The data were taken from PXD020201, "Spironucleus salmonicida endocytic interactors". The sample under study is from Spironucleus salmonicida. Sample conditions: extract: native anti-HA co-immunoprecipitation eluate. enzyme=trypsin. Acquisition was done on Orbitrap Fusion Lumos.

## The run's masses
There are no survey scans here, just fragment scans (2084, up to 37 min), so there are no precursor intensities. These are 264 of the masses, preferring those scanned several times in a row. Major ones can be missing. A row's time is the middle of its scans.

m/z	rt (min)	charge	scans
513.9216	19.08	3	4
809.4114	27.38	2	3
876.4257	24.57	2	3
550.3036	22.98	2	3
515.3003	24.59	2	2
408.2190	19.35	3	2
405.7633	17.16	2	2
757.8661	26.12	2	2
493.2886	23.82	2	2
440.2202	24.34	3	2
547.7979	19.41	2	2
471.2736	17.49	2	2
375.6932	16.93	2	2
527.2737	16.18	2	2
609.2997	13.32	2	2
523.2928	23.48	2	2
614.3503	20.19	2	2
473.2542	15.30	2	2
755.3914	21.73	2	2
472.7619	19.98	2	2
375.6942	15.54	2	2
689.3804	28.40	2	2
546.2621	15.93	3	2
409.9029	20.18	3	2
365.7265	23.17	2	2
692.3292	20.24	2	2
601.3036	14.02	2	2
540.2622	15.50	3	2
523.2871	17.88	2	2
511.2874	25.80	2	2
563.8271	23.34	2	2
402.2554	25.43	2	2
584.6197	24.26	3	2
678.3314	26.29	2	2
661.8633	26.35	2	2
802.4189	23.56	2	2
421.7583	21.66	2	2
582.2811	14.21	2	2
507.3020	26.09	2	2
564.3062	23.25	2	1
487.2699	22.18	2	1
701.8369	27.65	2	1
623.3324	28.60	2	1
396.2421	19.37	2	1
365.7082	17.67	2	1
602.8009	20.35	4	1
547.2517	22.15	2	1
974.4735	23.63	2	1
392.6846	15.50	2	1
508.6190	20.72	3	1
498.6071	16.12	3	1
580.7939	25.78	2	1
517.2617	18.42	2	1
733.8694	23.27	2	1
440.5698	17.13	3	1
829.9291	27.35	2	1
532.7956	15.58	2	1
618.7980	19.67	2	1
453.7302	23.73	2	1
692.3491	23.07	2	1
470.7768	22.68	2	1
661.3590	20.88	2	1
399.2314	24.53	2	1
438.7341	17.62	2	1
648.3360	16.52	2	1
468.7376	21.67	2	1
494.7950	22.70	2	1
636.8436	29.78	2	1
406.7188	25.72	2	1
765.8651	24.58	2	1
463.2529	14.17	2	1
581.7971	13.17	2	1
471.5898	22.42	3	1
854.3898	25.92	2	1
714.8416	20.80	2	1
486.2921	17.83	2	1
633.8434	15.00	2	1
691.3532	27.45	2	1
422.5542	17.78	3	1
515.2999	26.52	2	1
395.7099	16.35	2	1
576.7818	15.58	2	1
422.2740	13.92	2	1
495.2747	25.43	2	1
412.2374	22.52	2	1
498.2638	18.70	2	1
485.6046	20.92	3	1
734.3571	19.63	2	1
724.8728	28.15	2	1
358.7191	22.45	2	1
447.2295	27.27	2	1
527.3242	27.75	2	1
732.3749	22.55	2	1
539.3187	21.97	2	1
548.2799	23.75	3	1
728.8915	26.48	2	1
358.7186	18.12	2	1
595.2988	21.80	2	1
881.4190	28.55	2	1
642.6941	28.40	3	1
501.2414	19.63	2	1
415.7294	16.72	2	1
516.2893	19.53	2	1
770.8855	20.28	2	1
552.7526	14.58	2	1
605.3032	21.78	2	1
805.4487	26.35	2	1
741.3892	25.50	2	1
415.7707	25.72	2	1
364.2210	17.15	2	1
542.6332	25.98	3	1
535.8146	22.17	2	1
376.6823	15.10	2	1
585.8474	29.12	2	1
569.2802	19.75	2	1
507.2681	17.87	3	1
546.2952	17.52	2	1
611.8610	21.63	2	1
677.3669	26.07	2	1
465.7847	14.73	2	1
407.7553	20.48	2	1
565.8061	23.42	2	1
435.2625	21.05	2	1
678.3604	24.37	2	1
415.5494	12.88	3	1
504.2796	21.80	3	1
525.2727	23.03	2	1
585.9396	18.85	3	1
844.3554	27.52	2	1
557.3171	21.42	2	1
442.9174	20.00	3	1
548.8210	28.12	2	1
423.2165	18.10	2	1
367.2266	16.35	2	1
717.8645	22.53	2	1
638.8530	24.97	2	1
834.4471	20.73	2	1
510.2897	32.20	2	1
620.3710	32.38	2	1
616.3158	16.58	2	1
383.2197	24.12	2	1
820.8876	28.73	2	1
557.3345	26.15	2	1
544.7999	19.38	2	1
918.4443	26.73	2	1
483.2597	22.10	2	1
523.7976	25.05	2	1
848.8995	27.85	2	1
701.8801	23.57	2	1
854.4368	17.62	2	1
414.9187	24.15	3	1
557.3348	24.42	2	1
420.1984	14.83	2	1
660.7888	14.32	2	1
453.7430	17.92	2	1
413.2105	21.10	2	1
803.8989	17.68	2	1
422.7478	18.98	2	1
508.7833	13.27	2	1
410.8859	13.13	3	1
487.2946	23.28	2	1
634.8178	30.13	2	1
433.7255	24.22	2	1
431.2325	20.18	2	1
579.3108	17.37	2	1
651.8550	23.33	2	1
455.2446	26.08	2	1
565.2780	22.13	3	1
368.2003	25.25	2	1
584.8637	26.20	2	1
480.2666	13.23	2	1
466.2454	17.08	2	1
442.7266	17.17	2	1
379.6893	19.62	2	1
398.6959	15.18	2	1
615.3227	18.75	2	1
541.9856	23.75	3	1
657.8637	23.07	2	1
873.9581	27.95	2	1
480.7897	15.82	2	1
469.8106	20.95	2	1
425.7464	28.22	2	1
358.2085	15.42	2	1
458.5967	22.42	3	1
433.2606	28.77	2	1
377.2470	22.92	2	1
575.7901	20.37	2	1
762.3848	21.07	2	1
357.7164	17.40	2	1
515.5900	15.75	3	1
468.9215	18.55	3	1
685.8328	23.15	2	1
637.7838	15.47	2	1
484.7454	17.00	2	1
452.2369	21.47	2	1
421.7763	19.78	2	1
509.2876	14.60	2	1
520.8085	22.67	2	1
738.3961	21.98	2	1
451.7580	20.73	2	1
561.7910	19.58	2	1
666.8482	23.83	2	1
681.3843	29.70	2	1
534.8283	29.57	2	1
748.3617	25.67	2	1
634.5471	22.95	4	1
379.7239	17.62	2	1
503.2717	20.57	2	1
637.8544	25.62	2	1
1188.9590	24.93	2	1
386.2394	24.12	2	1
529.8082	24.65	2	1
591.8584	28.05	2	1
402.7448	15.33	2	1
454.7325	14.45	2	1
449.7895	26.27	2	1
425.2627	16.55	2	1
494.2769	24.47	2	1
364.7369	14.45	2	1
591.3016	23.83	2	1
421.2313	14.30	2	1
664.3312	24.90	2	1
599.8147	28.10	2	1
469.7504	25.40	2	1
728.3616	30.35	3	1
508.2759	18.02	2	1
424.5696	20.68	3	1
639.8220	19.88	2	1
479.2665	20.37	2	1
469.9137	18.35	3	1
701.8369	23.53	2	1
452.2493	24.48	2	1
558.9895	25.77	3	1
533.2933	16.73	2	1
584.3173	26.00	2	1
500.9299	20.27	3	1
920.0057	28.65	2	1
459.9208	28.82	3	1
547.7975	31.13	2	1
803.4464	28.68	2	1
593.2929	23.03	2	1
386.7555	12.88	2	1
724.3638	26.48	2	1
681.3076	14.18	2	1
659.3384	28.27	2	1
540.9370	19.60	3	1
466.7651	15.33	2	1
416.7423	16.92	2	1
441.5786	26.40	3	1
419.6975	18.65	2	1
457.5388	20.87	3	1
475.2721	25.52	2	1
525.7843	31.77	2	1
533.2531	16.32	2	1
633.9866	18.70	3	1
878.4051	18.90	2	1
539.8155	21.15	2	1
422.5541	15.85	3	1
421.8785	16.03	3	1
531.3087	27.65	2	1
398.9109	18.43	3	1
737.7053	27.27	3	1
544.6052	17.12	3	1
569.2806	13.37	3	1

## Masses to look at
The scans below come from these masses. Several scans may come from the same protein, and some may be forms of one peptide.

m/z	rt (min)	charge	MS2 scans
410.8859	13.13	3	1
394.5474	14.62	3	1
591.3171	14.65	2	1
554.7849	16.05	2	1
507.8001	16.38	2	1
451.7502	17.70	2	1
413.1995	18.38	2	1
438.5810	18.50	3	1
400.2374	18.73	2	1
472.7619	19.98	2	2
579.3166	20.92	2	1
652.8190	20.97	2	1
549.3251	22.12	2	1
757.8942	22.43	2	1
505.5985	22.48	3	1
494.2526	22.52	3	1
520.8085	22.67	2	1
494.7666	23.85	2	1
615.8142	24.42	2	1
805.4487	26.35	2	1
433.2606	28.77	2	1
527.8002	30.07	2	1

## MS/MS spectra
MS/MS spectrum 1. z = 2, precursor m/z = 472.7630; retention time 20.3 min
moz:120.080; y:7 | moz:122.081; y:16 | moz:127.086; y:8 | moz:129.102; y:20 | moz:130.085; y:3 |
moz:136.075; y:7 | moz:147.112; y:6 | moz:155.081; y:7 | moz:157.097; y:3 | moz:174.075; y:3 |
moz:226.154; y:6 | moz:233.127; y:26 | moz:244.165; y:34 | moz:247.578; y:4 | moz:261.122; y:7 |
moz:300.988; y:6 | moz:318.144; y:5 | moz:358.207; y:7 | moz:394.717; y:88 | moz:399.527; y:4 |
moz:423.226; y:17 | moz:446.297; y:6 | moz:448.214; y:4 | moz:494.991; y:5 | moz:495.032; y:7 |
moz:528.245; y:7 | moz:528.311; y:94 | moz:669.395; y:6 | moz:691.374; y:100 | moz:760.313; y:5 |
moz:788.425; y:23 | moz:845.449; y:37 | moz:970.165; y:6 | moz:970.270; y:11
Match: VGPYGLNPK [99%]
Source protein: Ribosomal protein L12 (SS50377_11791, V6LV16)
Identified fragments:
ion	m/z
y6	691.374
y5	528.311
y7++	394.717
y8	845.449
y2	244.165
int(PY-CO)	233.127
y7	788.425
a2	129.102
y8++	423.226
int(GP-CO)	127.086
int(GP)	155.081
Y immonium	136.075
int(PY)	261.122
y3	358.207
y1	147.112
a3	226.154
int(GPY)	318.144
int(YGLN)	448.214
b2	157.097
y1-NH3	130.085

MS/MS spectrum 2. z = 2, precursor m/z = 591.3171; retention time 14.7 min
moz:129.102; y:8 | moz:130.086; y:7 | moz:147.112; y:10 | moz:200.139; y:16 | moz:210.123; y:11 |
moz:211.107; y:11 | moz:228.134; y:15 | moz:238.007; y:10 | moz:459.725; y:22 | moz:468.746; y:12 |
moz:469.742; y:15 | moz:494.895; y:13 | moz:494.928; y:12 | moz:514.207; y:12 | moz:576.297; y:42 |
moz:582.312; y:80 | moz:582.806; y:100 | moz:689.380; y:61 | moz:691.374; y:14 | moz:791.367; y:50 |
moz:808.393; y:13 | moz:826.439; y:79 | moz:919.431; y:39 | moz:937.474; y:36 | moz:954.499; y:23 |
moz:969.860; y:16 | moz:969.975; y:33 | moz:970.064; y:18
Match: QVQHLSDQVK [99%]
Source protein: Uncharacterized protein (SS50377_15507, V6LIS8)
Identified fragments:
ion	m/z
p-NH3++	582.806
p-H2O++	582.312
y7	826.439
y6	689.380
b7-NH3	791.367
y5	576.297
b8-NH3	919.431
y8-NH3	937.474
y8	954.499
b8-H2O++	459.725
a2	200.139
b2	228.134
b7	808.393
y8-H2O++	468.746
b2-H2O	210.123
b2-NH3	211.107
y1	147.112
y1-H2O	129.102
y1-NH3	130.086

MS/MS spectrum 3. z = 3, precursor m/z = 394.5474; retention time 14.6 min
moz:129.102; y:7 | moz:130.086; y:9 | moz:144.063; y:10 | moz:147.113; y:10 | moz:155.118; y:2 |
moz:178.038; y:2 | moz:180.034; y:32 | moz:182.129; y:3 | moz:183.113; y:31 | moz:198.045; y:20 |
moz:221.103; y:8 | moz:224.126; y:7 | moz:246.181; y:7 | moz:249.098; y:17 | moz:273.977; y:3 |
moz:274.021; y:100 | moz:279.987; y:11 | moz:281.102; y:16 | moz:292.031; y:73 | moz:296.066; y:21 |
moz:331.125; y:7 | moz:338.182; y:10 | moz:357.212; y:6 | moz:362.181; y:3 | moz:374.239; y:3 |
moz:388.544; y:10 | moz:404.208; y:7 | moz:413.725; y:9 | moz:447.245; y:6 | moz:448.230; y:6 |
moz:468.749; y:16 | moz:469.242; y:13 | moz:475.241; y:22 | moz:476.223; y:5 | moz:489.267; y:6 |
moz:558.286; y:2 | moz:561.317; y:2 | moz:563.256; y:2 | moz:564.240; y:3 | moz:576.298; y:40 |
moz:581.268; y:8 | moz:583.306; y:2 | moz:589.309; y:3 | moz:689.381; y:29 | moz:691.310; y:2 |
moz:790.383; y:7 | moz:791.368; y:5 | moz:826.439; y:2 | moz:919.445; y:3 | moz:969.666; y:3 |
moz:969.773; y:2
Same neutral mass as scan 2, in a different charge state and at about the same time. Shared peaks include that scan's y1, y5, y6 and y7.
Match: QVQHLSDQVK [99%]
Source protein: Uncharacterized protein (SS50377_15507, V6LIS8)
Identified fragments:
ion	m/z
y5	576.298
y6	689.381
b4-H2O	475.241
y8-H2O++	468.749
y8-NH3++	469.242
y1	147.113
p-H2O+++	388.544
b3-H2O	338.182
y1-NH3	130.086
y7++	413.725
y1-H2O	129.102
b7-H2O	790.383
int(SDQ)	331.125
y2	246.181
y3-NH3	357.212
y4	489.267
b4-NH3	476.223
b7-NH3	791.368
y3	374.239
b5-NH3	589.309
y7	826.439
y5-H2O	558.286

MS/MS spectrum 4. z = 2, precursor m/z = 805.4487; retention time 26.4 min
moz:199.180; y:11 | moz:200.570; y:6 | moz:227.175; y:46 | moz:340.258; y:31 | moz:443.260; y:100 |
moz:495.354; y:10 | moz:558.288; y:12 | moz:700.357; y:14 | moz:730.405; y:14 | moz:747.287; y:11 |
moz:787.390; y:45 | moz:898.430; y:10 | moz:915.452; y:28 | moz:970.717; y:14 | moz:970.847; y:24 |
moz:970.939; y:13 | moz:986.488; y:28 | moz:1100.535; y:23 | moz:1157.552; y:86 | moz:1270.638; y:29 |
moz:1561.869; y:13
Match: LILLGNAQSAADPAQK [99%]
Source protein: Ubiquitin carboxyl-terminal hydrolase (SS50377_13888, V6LMI8)
Identified fragments:
ion	m/z
y4	443.260
y12	1157.552
b2	227.175
y8	787.390
b3	340.258
y13	1270.638
y10	986.488
y9	915.452
y11	1100.535
y7	700.357
y5	558.288
a2	199.180
y9-NH3	898.430

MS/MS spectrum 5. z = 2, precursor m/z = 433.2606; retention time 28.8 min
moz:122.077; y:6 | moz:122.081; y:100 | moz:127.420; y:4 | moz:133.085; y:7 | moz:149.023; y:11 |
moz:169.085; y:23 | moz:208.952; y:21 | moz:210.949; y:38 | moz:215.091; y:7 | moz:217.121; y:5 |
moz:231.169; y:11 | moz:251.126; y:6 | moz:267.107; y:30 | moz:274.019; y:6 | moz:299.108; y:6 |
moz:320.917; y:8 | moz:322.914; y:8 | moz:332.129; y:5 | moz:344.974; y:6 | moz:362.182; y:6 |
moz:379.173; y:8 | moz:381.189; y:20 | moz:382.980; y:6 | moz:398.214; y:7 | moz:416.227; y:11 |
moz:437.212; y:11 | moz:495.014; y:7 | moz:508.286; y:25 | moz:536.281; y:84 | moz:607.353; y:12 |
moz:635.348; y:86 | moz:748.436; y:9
Match: HELGVVLV [98%]
Source protein: Glycylpeptide N-tetradecanoyltransferase (SS50377_13566, V6M035)
Identified fragments:
ion	m/z
b6	635.348
b5	536.281
b2	267.107
a5	508.286
a6	607.353
y2	231.169
b4	437.212
b7	748.436
b3-H2O	362.182

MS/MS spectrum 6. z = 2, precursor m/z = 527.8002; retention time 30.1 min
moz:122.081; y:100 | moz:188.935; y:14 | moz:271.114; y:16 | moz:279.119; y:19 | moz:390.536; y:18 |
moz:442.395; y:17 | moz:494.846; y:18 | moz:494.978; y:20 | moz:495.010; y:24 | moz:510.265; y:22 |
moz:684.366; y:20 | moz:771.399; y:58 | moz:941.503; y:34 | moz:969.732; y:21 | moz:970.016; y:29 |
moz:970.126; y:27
Match: LGLSGIYGFK [85%]
Source protein: Uncharacterized protein (SS50377_23531, V6M586)
Identified fragments:
ion	m/z
y7	771.399
y9	941.503
y6	684.366

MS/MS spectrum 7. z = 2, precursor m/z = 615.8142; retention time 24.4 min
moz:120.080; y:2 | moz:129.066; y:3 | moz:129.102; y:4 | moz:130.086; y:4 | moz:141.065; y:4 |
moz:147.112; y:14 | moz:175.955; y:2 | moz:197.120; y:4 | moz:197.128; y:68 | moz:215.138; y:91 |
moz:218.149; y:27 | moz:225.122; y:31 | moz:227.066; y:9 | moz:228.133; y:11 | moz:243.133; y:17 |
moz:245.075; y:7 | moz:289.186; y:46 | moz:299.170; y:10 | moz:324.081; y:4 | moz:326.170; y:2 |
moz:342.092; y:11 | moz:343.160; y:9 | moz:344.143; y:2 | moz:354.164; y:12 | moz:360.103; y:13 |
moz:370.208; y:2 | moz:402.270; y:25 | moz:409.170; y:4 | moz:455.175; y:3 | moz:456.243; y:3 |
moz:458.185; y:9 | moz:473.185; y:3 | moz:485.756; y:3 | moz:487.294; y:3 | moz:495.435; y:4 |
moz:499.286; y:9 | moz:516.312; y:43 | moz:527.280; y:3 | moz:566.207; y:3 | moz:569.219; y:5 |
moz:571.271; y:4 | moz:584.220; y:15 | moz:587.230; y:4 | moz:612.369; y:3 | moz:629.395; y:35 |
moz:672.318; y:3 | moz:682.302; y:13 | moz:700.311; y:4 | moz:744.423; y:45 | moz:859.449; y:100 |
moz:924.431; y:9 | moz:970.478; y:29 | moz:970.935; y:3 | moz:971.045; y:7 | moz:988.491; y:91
Match: ELEDDLNLAAK [99%]
Source protein: Ubiquitin carboxyl-terminal hydrolase (SS50377_13888, V6LMI8)
Identified fragments:
ion	m/z
y8	859.449
y9	988.491
a2	215.138
y3	289.186
y7	744.423
y5	516.312
y6	629.395
b2-H2O	225.122
y9-H2O	970.478
y2	218.149
y4	402.270
b2	243.133
b5-H2O	584.220
y1	147.112
int(EDD)	360.103
b3-H2O	354.164
int(LN)	228.133
int(EDD-H2O)	342.092
int(NLA)	299.170
y5-NH3	499.286
b8-H2O	924.431
int(DDLN)	458.185
int(DLN)	343.160
int(ED-H2O)	227.066
int(ED)	245.075
y1-NH3	130.086
y1-H2O	129.102
y6-NH3	612.369
int(DLNL)	456.243
int(LEDD)	473.185
int(DDL)	344.143
int(NLAA)	370.208

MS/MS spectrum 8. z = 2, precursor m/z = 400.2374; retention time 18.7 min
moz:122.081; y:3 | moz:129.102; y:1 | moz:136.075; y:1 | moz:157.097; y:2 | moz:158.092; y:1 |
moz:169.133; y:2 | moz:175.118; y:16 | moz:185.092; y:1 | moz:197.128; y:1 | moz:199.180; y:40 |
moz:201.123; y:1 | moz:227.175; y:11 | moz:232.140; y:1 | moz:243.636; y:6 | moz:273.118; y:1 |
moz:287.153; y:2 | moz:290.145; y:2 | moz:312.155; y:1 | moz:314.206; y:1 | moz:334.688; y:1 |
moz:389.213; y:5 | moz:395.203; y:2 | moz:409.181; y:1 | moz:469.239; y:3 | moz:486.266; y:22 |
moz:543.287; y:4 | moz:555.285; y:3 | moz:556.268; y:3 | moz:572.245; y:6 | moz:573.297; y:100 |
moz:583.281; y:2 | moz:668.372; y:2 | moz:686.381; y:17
Match: IISPVDR [99%]
Source protein: Glycylpeptide N-tetradecanoyltransferase (SS50377_13566, V6M035)
Identified fragments:
ion	m/z
y5	573.297
a2	199.180
y4	486.266
y6	686.381
y1	175.118
b2	227.175
y4++	243.636
y3	389.213
y5-NH3	556.268
y5-H2O	555.285
y4-NH3	469.239
y2	290.145
y5++	287.153
y6-H2O	668.372
int(SP-CO)	157.097
int(PV-CO)	169.133
int(SP)	185.092
b3	314.206
int(IS)	201.123
y1-NH3	158.092
y2-NH3	273.118
int(PVD)	312.155
int(PV)	197.128
y6-H2O++	334.688

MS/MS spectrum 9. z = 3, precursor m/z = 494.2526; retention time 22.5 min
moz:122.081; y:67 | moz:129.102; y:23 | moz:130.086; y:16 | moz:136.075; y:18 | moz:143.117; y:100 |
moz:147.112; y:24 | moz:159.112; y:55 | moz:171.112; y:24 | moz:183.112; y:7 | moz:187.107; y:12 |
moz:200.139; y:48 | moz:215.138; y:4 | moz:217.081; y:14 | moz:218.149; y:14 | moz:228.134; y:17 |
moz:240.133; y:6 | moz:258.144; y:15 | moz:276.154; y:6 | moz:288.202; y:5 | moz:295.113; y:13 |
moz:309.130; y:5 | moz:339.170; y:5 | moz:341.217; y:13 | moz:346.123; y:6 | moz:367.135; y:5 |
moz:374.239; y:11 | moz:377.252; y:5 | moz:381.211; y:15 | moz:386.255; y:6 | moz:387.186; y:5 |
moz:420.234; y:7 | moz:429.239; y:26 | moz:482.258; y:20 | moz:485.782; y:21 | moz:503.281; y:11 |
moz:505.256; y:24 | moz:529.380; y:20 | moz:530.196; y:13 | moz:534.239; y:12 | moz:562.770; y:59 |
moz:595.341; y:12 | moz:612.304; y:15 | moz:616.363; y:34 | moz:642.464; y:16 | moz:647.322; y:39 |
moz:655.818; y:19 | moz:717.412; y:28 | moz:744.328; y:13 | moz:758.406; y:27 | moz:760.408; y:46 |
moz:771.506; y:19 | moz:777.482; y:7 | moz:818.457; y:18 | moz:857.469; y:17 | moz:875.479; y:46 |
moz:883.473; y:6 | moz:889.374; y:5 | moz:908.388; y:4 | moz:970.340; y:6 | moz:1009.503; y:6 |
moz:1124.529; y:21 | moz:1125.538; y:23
Match: GLSVDGGHYITYAK [99%]
Source protein: Ubiquitin carboxyl-terminal hydrolase (SS50377_13888, V6LMI8)
Identified fragments:
ion	m/z
a2	143.117
y10++	562.770
y2-H2O	200.139
y6	758.406
y1	147.112
b2	171.112
y9++	505.256
y10 iso1	1125.538
y1-H2O	129.102
y10	1124.529
y4	482.258
y12++	655.818
Y immonium	136.075
y1-NH3	130.086
y3	381.211
b3	258.144
y11++	612.304
y2	218.149
y5	595.341
b3-H2O	240.133
y9	1009.503
int(DGGH)	367.135

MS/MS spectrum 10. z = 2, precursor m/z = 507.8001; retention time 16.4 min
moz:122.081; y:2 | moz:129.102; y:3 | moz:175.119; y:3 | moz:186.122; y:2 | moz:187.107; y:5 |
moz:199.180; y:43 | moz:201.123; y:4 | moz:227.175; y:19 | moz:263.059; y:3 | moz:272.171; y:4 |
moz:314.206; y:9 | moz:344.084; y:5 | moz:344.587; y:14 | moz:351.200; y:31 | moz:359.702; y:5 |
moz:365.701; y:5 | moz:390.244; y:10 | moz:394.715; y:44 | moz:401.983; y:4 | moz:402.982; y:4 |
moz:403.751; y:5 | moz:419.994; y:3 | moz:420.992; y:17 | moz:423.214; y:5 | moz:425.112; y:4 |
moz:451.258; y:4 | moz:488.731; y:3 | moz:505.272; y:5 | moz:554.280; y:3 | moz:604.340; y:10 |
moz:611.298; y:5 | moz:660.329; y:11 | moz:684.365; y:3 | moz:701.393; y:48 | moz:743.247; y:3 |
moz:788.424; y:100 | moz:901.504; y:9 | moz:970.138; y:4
Against scan 8, the neutral mass is about 215.13 Da heavier. Recurring here: that scan's b2 and b3. Moved by the same mass, divided by the ion's charge: scan 8's y1 to 390.244 (y3 here), y2 to 505.272 (y4 here), y3 to 604.340 (y5 here), y4 to 701.393 (y6 here), y4++ to 351.200 (y6++ here).
Match: IISPVDRSK [99%]
Source protein: Glycylpeptide N-tetradecanoyltransferase (SS50377_13566, V6M035)
Identified fragments:
ion	m/z
y7	788.424
y6	701.393
y7++	394.715
a2	199.180
y6++	351.200
b2	227.175
y5	604.340
y3	390.244
b3	314.206
y8	901.504
y4	505.272
y8++	451.258
int(IS)	201.123
y6-NH3	684.365
y1-H2O	129.102

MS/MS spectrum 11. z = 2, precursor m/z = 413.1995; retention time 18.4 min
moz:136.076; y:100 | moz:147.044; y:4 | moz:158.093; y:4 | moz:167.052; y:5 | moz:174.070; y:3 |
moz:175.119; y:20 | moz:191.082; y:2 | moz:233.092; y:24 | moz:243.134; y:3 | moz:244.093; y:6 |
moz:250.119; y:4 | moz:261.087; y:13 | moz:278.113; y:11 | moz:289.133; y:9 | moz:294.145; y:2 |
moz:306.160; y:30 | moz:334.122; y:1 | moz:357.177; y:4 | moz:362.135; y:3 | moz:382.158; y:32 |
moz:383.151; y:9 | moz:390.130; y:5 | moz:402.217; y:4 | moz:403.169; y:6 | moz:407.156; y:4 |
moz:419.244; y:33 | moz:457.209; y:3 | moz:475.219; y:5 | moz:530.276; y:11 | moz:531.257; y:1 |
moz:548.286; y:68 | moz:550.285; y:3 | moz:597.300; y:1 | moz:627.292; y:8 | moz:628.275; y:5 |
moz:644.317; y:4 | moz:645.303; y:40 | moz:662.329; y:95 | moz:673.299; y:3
Match: MTSSFPR [75%]
Source protein: Uncharacterized protein (SS50377_15231, V6LMD8), if the peptide is right
Identified fragments:
ion	m/z
y3	419.244
b2	233.092
y1	175.119
y3-NH3	402.217
y1-NH3	158.093
b4	407.156

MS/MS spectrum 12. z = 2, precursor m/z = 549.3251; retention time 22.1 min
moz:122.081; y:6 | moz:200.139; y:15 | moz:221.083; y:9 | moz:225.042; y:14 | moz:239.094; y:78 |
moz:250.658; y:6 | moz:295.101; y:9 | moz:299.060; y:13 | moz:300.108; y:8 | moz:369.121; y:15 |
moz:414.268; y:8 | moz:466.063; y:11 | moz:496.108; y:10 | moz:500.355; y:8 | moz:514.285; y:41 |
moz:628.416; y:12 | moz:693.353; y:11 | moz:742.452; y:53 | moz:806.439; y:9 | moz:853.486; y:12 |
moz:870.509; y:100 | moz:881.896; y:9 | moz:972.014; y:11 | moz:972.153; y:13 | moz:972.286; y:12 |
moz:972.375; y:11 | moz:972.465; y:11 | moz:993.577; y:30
Match: NIQNQIIVR [99%]
Source protein: Tubulin binding cofactor C domain-containing protein (SS50377_10215, V6M098)
Identified fragments:
ion	m/z
y7	870.509
y6	742.452
a2	200.139
y7-NH3	853.486
y5	628.416
b7-H2O	806.439
y4	500.355

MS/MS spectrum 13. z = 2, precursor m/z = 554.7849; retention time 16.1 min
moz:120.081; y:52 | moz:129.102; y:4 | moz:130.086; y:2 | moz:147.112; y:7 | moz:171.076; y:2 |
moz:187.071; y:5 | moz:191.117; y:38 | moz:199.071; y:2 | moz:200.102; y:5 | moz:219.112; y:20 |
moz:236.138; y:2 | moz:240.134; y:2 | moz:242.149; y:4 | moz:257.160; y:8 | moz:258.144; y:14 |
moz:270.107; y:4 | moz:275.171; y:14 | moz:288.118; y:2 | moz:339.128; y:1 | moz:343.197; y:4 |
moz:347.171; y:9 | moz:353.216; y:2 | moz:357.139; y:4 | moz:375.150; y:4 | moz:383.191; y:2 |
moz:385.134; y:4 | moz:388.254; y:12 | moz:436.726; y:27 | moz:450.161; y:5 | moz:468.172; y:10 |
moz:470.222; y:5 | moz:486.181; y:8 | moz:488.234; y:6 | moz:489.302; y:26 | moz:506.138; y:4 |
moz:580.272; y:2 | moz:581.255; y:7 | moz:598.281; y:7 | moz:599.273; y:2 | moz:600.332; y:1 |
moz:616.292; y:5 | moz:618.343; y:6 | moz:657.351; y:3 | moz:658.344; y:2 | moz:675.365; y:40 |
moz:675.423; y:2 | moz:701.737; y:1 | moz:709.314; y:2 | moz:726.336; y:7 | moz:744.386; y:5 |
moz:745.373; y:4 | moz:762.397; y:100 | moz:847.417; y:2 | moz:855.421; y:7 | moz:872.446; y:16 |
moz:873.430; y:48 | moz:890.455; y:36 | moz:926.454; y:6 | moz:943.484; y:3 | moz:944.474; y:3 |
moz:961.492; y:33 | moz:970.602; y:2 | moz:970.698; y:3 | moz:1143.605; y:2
Match: FAQSGETLQK [99%]
Source protein: Ubiquitin carboxyl-terminal hydrolase (SS50377_13888, V6LMI8)
Identified fragments:
ion	m/z
y7	762.397
F immonium	120.081
y8-NH3	873.430
y6	675.365
a2	191.117
y8	890.455
y9	961.492
y8-H2O++	436.726
y4	489.302
b2	219.112
y8-H2O	872.446
y2	275.171
y2-NH3	258.144
y3	388.254
b3	347.171
y2-H2O	257.160
y1	147.112
y5	618.343
int(GE)	187.071
int(AQ)	200.102
y7-H2O	744.386
int(GET-H2O)	270.107
y7-NH3	745.373
y1-H2O	129.102
int(LQ)	242.149
int(SGET)	375.150
int(TLQ)	343.197
y9-NH3	944.474
y9-H2O	943.484
y6-H2O	657.351
y1-NH3	130.086
int(GET)	288.118
y6-NH3	658.344
y5-H2O	600.332

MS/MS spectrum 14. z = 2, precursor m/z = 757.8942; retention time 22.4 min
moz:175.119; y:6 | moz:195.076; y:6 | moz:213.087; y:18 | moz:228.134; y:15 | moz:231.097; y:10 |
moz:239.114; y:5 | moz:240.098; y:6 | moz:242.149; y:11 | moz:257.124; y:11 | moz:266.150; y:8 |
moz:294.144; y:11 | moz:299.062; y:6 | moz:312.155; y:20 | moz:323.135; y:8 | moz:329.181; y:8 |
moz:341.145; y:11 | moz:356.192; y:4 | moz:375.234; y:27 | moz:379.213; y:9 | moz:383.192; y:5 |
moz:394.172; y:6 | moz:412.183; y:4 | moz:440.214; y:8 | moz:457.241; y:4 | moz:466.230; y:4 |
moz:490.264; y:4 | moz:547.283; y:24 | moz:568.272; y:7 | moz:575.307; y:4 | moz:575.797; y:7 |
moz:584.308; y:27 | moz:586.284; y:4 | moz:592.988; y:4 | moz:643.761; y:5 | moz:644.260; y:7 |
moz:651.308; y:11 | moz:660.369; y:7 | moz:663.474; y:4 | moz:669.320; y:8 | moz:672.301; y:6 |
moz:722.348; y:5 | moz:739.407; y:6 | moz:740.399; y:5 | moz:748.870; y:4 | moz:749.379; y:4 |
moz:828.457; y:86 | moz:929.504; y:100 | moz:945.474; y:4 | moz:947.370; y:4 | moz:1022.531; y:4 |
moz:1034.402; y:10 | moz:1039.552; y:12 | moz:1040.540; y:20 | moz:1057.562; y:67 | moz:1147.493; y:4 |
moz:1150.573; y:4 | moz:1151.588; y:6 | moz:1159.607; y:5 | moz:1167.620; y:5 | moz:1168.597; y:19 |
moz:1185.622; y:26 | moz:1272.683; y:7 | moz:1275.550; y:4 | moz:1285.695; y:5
Match: ETVQQTAPLGDSLR [99%]
Source protein: Ubiquitin carboxyl-terminal hydrolase (SS50377_13888, V6LMI8)
Identified fragments:
ion	m/z
y9	929.504
y8	828.457
y10	1057.562
y11-H2O++	584.308
y3	375.234
y11	1185.622
y5	547.283
y10-NH3	1040.540
b3-H2O	312.155
y11-NH3	1168.597
b2-H2O	213.087
int(VQ)	228.134
y10-H2O	1039.552
int(QQ)	257.124
b2	231.097
y7++	379.213
int(TVQ)	329.181
b6-H2O	669.320
b4-H2O	440.214
b5-H2O	568.272
y6	660.369
y1	175.119
y7-H2O	739.407
y7-NH3	740.399
y11-H2O	1167.620
int(PLGD)	383.192
int(VQQ)	356.192
b5	586.284
p-NH3++	749.379
int(TVQQ)	457.241
y4	490.264

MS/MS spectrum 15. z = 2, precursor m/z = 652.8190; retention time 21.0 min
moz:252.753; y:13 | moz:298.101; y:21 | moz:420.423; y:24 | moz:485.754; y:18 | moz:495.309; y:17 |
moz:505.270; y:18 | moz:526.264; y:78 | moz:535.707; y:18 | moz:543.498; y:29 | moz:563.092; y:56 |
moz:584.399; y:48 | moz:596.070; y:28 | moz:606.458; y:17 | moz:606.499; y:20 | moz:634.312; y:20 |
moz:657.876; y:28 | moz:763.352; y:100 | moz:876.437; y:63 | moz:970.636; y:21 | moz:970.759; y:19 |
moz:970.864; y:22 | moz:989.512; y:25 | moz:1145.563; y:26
Match: EGELLEETTQR [99%]
Source protein: Uncharacterized protein (SS50377_23531, V6M586)
Identified fragments:
ion	m/z
y6	763.352
y7	876.437
y8	989.512
b3-H2O	298.101
y5	634.312
y4	505.270

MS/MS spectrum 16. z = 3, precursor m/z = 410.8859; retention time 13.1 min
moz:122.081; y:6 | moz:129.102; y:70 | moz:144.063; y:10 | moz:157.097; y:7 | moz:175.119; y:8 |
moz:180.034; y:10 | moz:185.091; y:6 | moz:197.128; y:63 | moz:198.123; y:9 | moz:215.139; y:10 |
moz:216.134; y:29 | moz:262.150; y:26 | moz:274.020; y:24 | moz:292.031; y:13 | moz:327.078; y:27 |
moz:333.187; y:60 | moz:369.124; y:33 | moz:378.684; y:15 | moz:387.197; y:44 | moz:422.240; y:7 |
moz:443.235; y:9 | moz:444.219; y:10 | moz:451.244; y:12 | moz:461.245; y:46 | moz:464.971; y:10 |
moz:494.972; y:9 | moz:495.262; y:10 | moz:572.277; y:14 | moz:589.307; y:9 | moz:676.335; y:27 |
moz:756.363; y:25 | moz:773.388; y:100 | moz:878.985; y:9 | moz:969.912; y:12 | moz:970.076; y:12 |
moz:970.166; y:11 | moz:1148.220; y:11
Match: ELSKPSQQASR [99%]
Source protein: Katanin (p60) (SS50377_12613, V6M291)
Identified fragments:
ion	m/z
y7	773.388
y3	333.187
y4	461.245
y7++	387.197
int(SK)	216.134
y6	676.335
y2	262.150
y7-NH3	756.363
y7-NH3++	378.684
y5-NH3	572.277
y8++	451.244
a2	215.139
y4-NH3	444.219
int(SK-H2O)	198.123
y5	589.307
y4-H2O	443.235
y1	175.119
int(PS-CO)	157.097
int(PS)	185.091

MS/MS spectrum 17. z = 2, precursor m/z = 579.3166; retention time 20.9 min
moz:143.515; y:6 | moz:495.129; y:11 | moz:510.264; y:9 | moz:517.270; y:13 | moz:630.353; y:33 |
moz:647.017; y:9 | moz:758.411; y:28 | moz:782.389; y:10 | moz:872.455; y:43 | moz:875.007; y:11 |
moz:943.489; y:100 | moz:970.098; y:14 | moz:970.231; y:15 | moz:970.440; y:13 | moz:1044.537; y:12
Match: LTANQLENVR [99%]
Source protein: Ubiquitin carboxyl-terminal hydrolase (SS50377_13888, V6LMI8)
Identified fragments:
ion	m/z
y8	943.489
y7	872.455
y5	630.353
y6	758.411
y4	517.270
y9	1044.537
b5-H2O	510.264

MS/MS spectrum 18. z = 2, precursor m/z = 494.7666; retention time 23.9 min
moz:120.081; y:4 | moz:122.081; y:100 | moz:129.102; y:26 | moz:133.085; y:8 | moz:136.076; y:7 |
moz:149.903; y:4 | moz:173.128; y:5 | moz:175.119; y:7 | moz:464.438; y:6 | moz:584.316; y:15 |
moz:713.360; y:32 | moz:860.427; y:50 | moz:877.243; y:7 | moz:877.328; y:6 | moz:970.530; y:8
Match: KFEFVYR [99%]
Source protein: Glycylpeptide N-tetradecanoyltransferase (SS50377_13566, V6M035)
Identified fragments:
ion	m/z
y6	860.427
y5	713.360
y4	584.316
y1	175.119
Y immonium	136.076
F immonium	120.081

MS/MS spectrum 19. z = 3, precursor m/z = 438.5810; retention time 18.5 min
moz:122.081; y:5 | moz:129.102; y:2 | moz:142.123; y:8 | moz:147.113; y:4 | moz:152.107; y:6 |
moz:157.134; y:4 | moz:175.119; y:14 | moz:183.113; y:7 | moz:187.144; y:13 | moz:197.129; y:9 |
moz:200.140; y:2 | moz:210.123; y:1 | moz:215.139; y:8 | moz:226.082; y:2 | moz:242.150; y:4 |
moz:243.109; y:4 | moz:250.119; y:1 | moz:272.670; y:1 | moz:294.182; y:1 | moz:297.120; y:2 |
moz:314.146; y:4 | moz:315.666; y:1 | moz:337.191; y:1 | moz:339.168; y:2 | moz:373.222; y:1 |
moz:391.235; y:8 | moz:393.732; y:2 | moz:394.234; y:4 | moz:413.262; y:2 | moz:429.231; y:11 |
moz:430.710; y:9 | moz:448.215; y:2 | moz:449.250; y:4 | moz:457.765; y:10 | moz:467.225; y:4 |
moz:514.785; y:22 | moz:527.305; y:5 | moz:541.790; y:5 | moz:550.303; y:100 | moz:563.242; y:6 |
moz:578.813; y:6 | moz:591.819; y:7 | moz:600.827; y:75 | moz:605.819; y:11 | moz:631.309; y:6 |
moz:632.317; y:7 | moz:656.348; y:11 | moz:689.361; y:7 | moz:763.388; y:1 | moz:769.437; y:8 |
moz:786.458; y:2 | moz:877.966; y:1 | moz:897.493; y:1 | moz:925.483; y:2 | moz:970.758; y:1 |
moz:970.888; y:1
Match: LTANQLENVRR [99%]
Source protein: Ubiquitin carboxyl-terminal hydrolase (SS50377_13888, V6LMI8)
Identified fragments:
ion	m/z
y9++	550.303
y10++	600.827
y8++	514.785
y1	175.119
a2	187.144
y5-NH3	656.348
y7++	457.765
b2-H2O	197.129
y6-NH3	769.437
b2	215.139
y10-H2O++	591.819
y4-NH3	527.305
y9-NH3++	541.790
int(NQ)	243.109
y7-NH3++	449.250
int(ANQ)	314.146
int(QL)	242.150
y6++	393.732
y3-NH3	413.262
y6	786.458
y7-NH3	897.493
y4++	272.670
y5++	337.191

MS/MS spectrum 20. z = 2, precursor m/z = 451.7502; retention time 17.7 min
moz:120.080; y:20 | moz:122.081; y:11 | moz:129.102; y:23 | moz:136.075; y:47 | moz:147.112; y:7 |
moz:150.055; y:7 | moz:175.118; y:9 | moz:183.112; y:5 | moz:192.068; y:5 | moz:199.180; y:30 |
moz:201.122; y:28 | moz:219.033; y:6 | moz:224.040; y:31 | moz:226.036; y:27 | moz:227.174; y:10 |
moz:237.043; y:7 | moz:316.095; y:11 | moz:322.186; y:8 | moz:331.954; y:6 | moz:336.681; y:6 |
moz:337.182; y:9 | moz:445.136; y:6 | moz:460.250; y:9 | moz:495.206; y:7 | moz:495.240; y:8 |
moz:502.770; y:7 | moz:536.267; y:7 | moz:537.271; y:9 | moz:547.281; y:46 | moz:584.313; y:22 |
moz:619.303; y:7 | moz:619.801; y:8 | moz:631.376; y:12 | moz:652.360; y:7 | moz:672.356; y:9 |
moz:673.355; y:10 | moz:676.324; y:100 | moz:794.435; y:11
Match: LLESGVER [98%]
Source protein: Ubiquitin like protein (SS50377_12268, V6LSC9)
Identified fragments:
ion	m/z
y6	676.324
y5	547.281
a2	199.180
b2	227.174
y1	175.118
y4	460.250

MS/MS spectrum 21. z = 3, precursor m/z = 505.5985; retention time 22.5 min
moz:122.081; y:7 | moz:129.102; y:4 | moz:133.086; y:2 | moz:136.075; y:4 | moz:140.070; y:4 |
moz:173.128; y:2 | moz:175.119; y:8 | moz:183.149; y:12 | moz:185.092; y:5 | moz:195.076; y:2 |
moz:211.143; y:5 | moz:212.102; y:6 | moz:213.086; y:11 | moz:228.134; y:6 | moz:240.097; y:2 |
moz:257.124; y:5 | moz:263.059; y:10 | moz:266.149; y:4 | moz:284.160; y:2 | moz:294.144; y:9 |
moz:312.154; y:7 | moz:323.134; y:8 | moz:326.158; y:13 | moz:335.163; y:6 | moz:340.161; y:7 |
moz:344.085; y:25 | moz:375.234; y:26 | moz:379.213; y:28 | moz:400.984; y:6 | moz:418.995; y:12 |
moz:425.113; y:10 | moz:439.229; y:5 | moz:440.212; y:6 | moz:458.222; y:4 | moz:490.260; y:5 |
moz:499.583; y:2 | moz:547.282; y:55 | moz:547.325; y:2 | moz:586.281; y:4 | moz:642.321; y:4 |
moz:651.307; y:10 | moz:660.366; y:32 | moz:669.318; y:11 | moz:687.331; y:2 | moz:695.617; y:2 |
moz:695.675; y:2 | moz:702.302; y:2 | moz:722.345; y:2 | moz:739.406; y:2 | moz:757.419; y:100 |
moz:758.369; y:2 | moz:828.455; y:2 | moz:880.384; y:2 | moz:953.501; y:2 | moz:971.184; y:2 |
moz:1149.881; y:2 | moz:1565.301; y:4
Same neutral mass as scan 14, in a different charge state and at about the same time. Shared peaks include scan 14's b5, y1, y3, y4, y5, y6, y7++ and y8.
Match: ETVQQTAPLGDSLR [99%]
Source protein: Ubiquitin carboxyl-terminal hydrolase (SS50377_13888, V6LMI8)
Identified fragments:
ion	m/z
y7	757.419
y5	547.282
y6	660.366
y7++	379.213
y3	375.234
int(PL-CO)	183.149
b2-H2O	213.086
b6-H2O	669.318
y1	175.119
b3-H2O	312.154
int(VQ)	228.134
b4-H2O	440.212
int(PL)	211.143
y4	490.260
int(QQ)	257.124
b4	458.222
b5	586.281
b7	758.369
y8	828.455
y7-H2O	739.406
b6	687.331

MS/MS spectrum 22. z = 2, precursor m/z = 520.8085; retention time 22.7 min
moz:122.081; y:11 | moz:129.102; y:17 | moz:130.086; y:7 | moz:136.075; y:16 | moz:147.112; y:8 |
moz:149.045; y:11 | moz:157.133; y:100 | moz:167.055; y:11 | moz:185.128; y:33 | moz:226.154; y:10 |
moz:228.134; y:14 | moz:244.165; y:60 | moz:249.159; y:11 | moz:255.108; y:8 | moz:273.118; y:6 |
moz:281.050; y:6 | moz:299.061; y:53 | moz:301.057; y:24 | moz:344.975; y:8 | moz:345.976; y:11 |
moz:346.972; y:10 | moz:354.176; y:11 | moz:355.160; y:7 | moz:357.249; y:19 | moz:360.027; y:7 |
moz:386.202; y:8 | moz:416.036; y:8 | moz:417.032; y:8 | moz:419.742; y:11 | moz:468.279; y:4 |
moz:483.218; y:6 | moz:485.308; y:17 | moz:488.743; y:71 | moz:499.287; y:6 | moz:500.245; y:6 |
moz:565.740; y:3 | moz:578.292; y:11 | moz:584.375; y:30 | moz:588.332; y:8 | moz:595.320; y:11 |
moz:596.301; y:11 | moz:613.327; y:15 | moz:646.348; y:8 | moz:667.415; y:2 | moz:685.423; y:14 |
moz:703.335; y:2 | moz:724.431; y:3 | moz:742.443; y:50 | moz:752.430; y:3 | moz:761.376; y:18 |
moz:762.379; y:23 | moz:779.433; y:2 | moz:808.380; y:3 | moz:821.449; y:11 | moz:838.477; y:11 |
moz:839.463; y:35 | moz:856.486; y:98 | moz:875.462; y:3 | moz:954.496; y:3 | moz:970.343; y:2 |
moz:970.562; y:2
Match: ALNGTVQLPK [99%]
Source protein: Serine/threonine-protein phosphatase (SS50377_10382, V6M6Y8)
Identified fragments:
ion	m/z
a2	157.133
y8	856.486
y2	244.165
y7	742.443
y8-NH3	839.463
b2	185.128
y5	584.375
y3	357.249
y1-H2O	129.102
y4	485.308
int(LN)	228.134
y6	685.423
y8-H2O	838.477
y8-H2O++	419.742
y2-H2O	226.154
int(NGT-H2O)	255.108
y1	147.112
int(LNGT)	386.202
y1-NH3	130.086
int(NGT)	273.118
y4-NH3	468.279
y7-H2O	724.431
b8-H2O	779.433
y6-H2O	667.415

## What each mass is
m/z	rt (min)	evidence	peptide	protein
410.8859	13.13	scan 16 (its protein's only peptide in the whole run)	ELSKPSQQASR	Katanin (p60) (V6M291) (rests on one peptide)
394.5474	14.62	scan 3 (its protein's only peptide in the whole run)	QVQHLSDQVK	Uncharacterized protein (V6LIS8) (rests on one peptide)
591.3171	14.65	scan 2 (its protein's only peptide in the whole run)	QVQHLSDQVK	Uncharacterized protein (V6LIS8) (rests on one peptide)
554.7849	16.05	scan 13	FAQSGETLQK	Ubiquitin carboxyl-terminal hydrolase (V6LMI8)
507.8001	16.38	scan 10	IISPVDRSK	Glycylpeptide N-tetradecanoyltransferase (V6M035)
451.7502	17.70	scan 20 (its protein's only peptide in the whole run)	LLESGVER	Ubiquitin like protein (V6LSC9) (rests on one peptide)
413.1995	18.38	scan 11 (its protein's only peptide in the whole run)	MTSSFPR (uncertain)	Uncharacterized protein (V6LMD8), if the peptide is right (rests on one peptide)
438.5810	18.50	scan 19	LTANQLENVRR	Ubiquitin carboxyl-terminal hydrolase (V6LMI8)
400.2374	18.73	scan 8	IISPVDR	Glycylpeptide N-tetradecanoyltransferase (V6M035)
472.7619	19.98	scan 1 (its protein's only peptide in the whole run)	VGPYGLNPK	Ribosomal protein L12 (V6LV16) (rests on one peptide)
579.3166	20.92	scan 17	LTANQLENVR	Ubiquitin carboxyl-terminal hydrolase (V6LMI8)
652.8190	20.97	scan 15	EGELLEETTQR	Uncharacterized protein (V6M586)
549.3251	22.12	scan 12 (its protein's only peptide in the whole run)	NIQNQIIVR	Tubulin binding cofactor C domain-containing protein (V6M098) (rests on one peptide)
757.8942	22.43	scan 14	ETVQQTAPLGDSLR	Ubiquitin carboxyl-terminal hydrolase (V6LMI8)
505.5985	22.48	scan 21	ETVQQTAPLGDSLR	Ubiquitin carboxyl-terminal hydrolase (V6LMI8)
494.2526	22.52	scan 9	GLSVDGGHYITYAK	Ubiquitin carboxyl-terminal hydrolase (V6LMI8)
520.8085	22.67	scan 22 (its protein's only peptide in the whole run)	ALNGTVQLPK	Serine/threonine-protein phosphatase (V6M6Y8) (rests on one peptide)
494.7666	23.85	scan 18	KFEFVYR	Glycylpeptide N-tetradecanoyltransferase (V6M035)
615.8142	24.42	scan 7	ELEDDLNLAAK	Ubiquitin carboxyl-terminal hydrolase (V6LMI8)
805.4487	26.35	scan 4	LILLGNAQSAADPAQK	Ubiquitin carboxyl-terminal hydrolase (V6LMI8)
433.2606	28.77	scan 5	HELGVVLV	Glycylpeptide N-tetradecanoyltransferase (V6M035)
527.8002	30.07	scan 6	LGLSGIYGFK	Uncharacterized protein (V6M586)

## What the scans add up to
- Scans 4, 7, 9, 13, 14, 17, 19 and 21: 7 peptides of Ubiquitin carboxyl-terminal hydrolase (SS50377_13888, V6LMI8). These scans cover residues 71-97, 158-171, 195-205, 275-284 and 327-340 of its 386 residues.
- Scans 5, 8, 10 and 18: 4 peptides of Glycylpeptide N-tetradecanoyltransferase (SS50377_13566, V6M035). These scans cover residues 26-34, 220-226 and 393-400 of its 400 residues.
- Scans 6 and 15: 2 peptides of Uncharacterized protein (SS50377_23531, V6M586). These scans cover residues 489-509 of its 509 residues.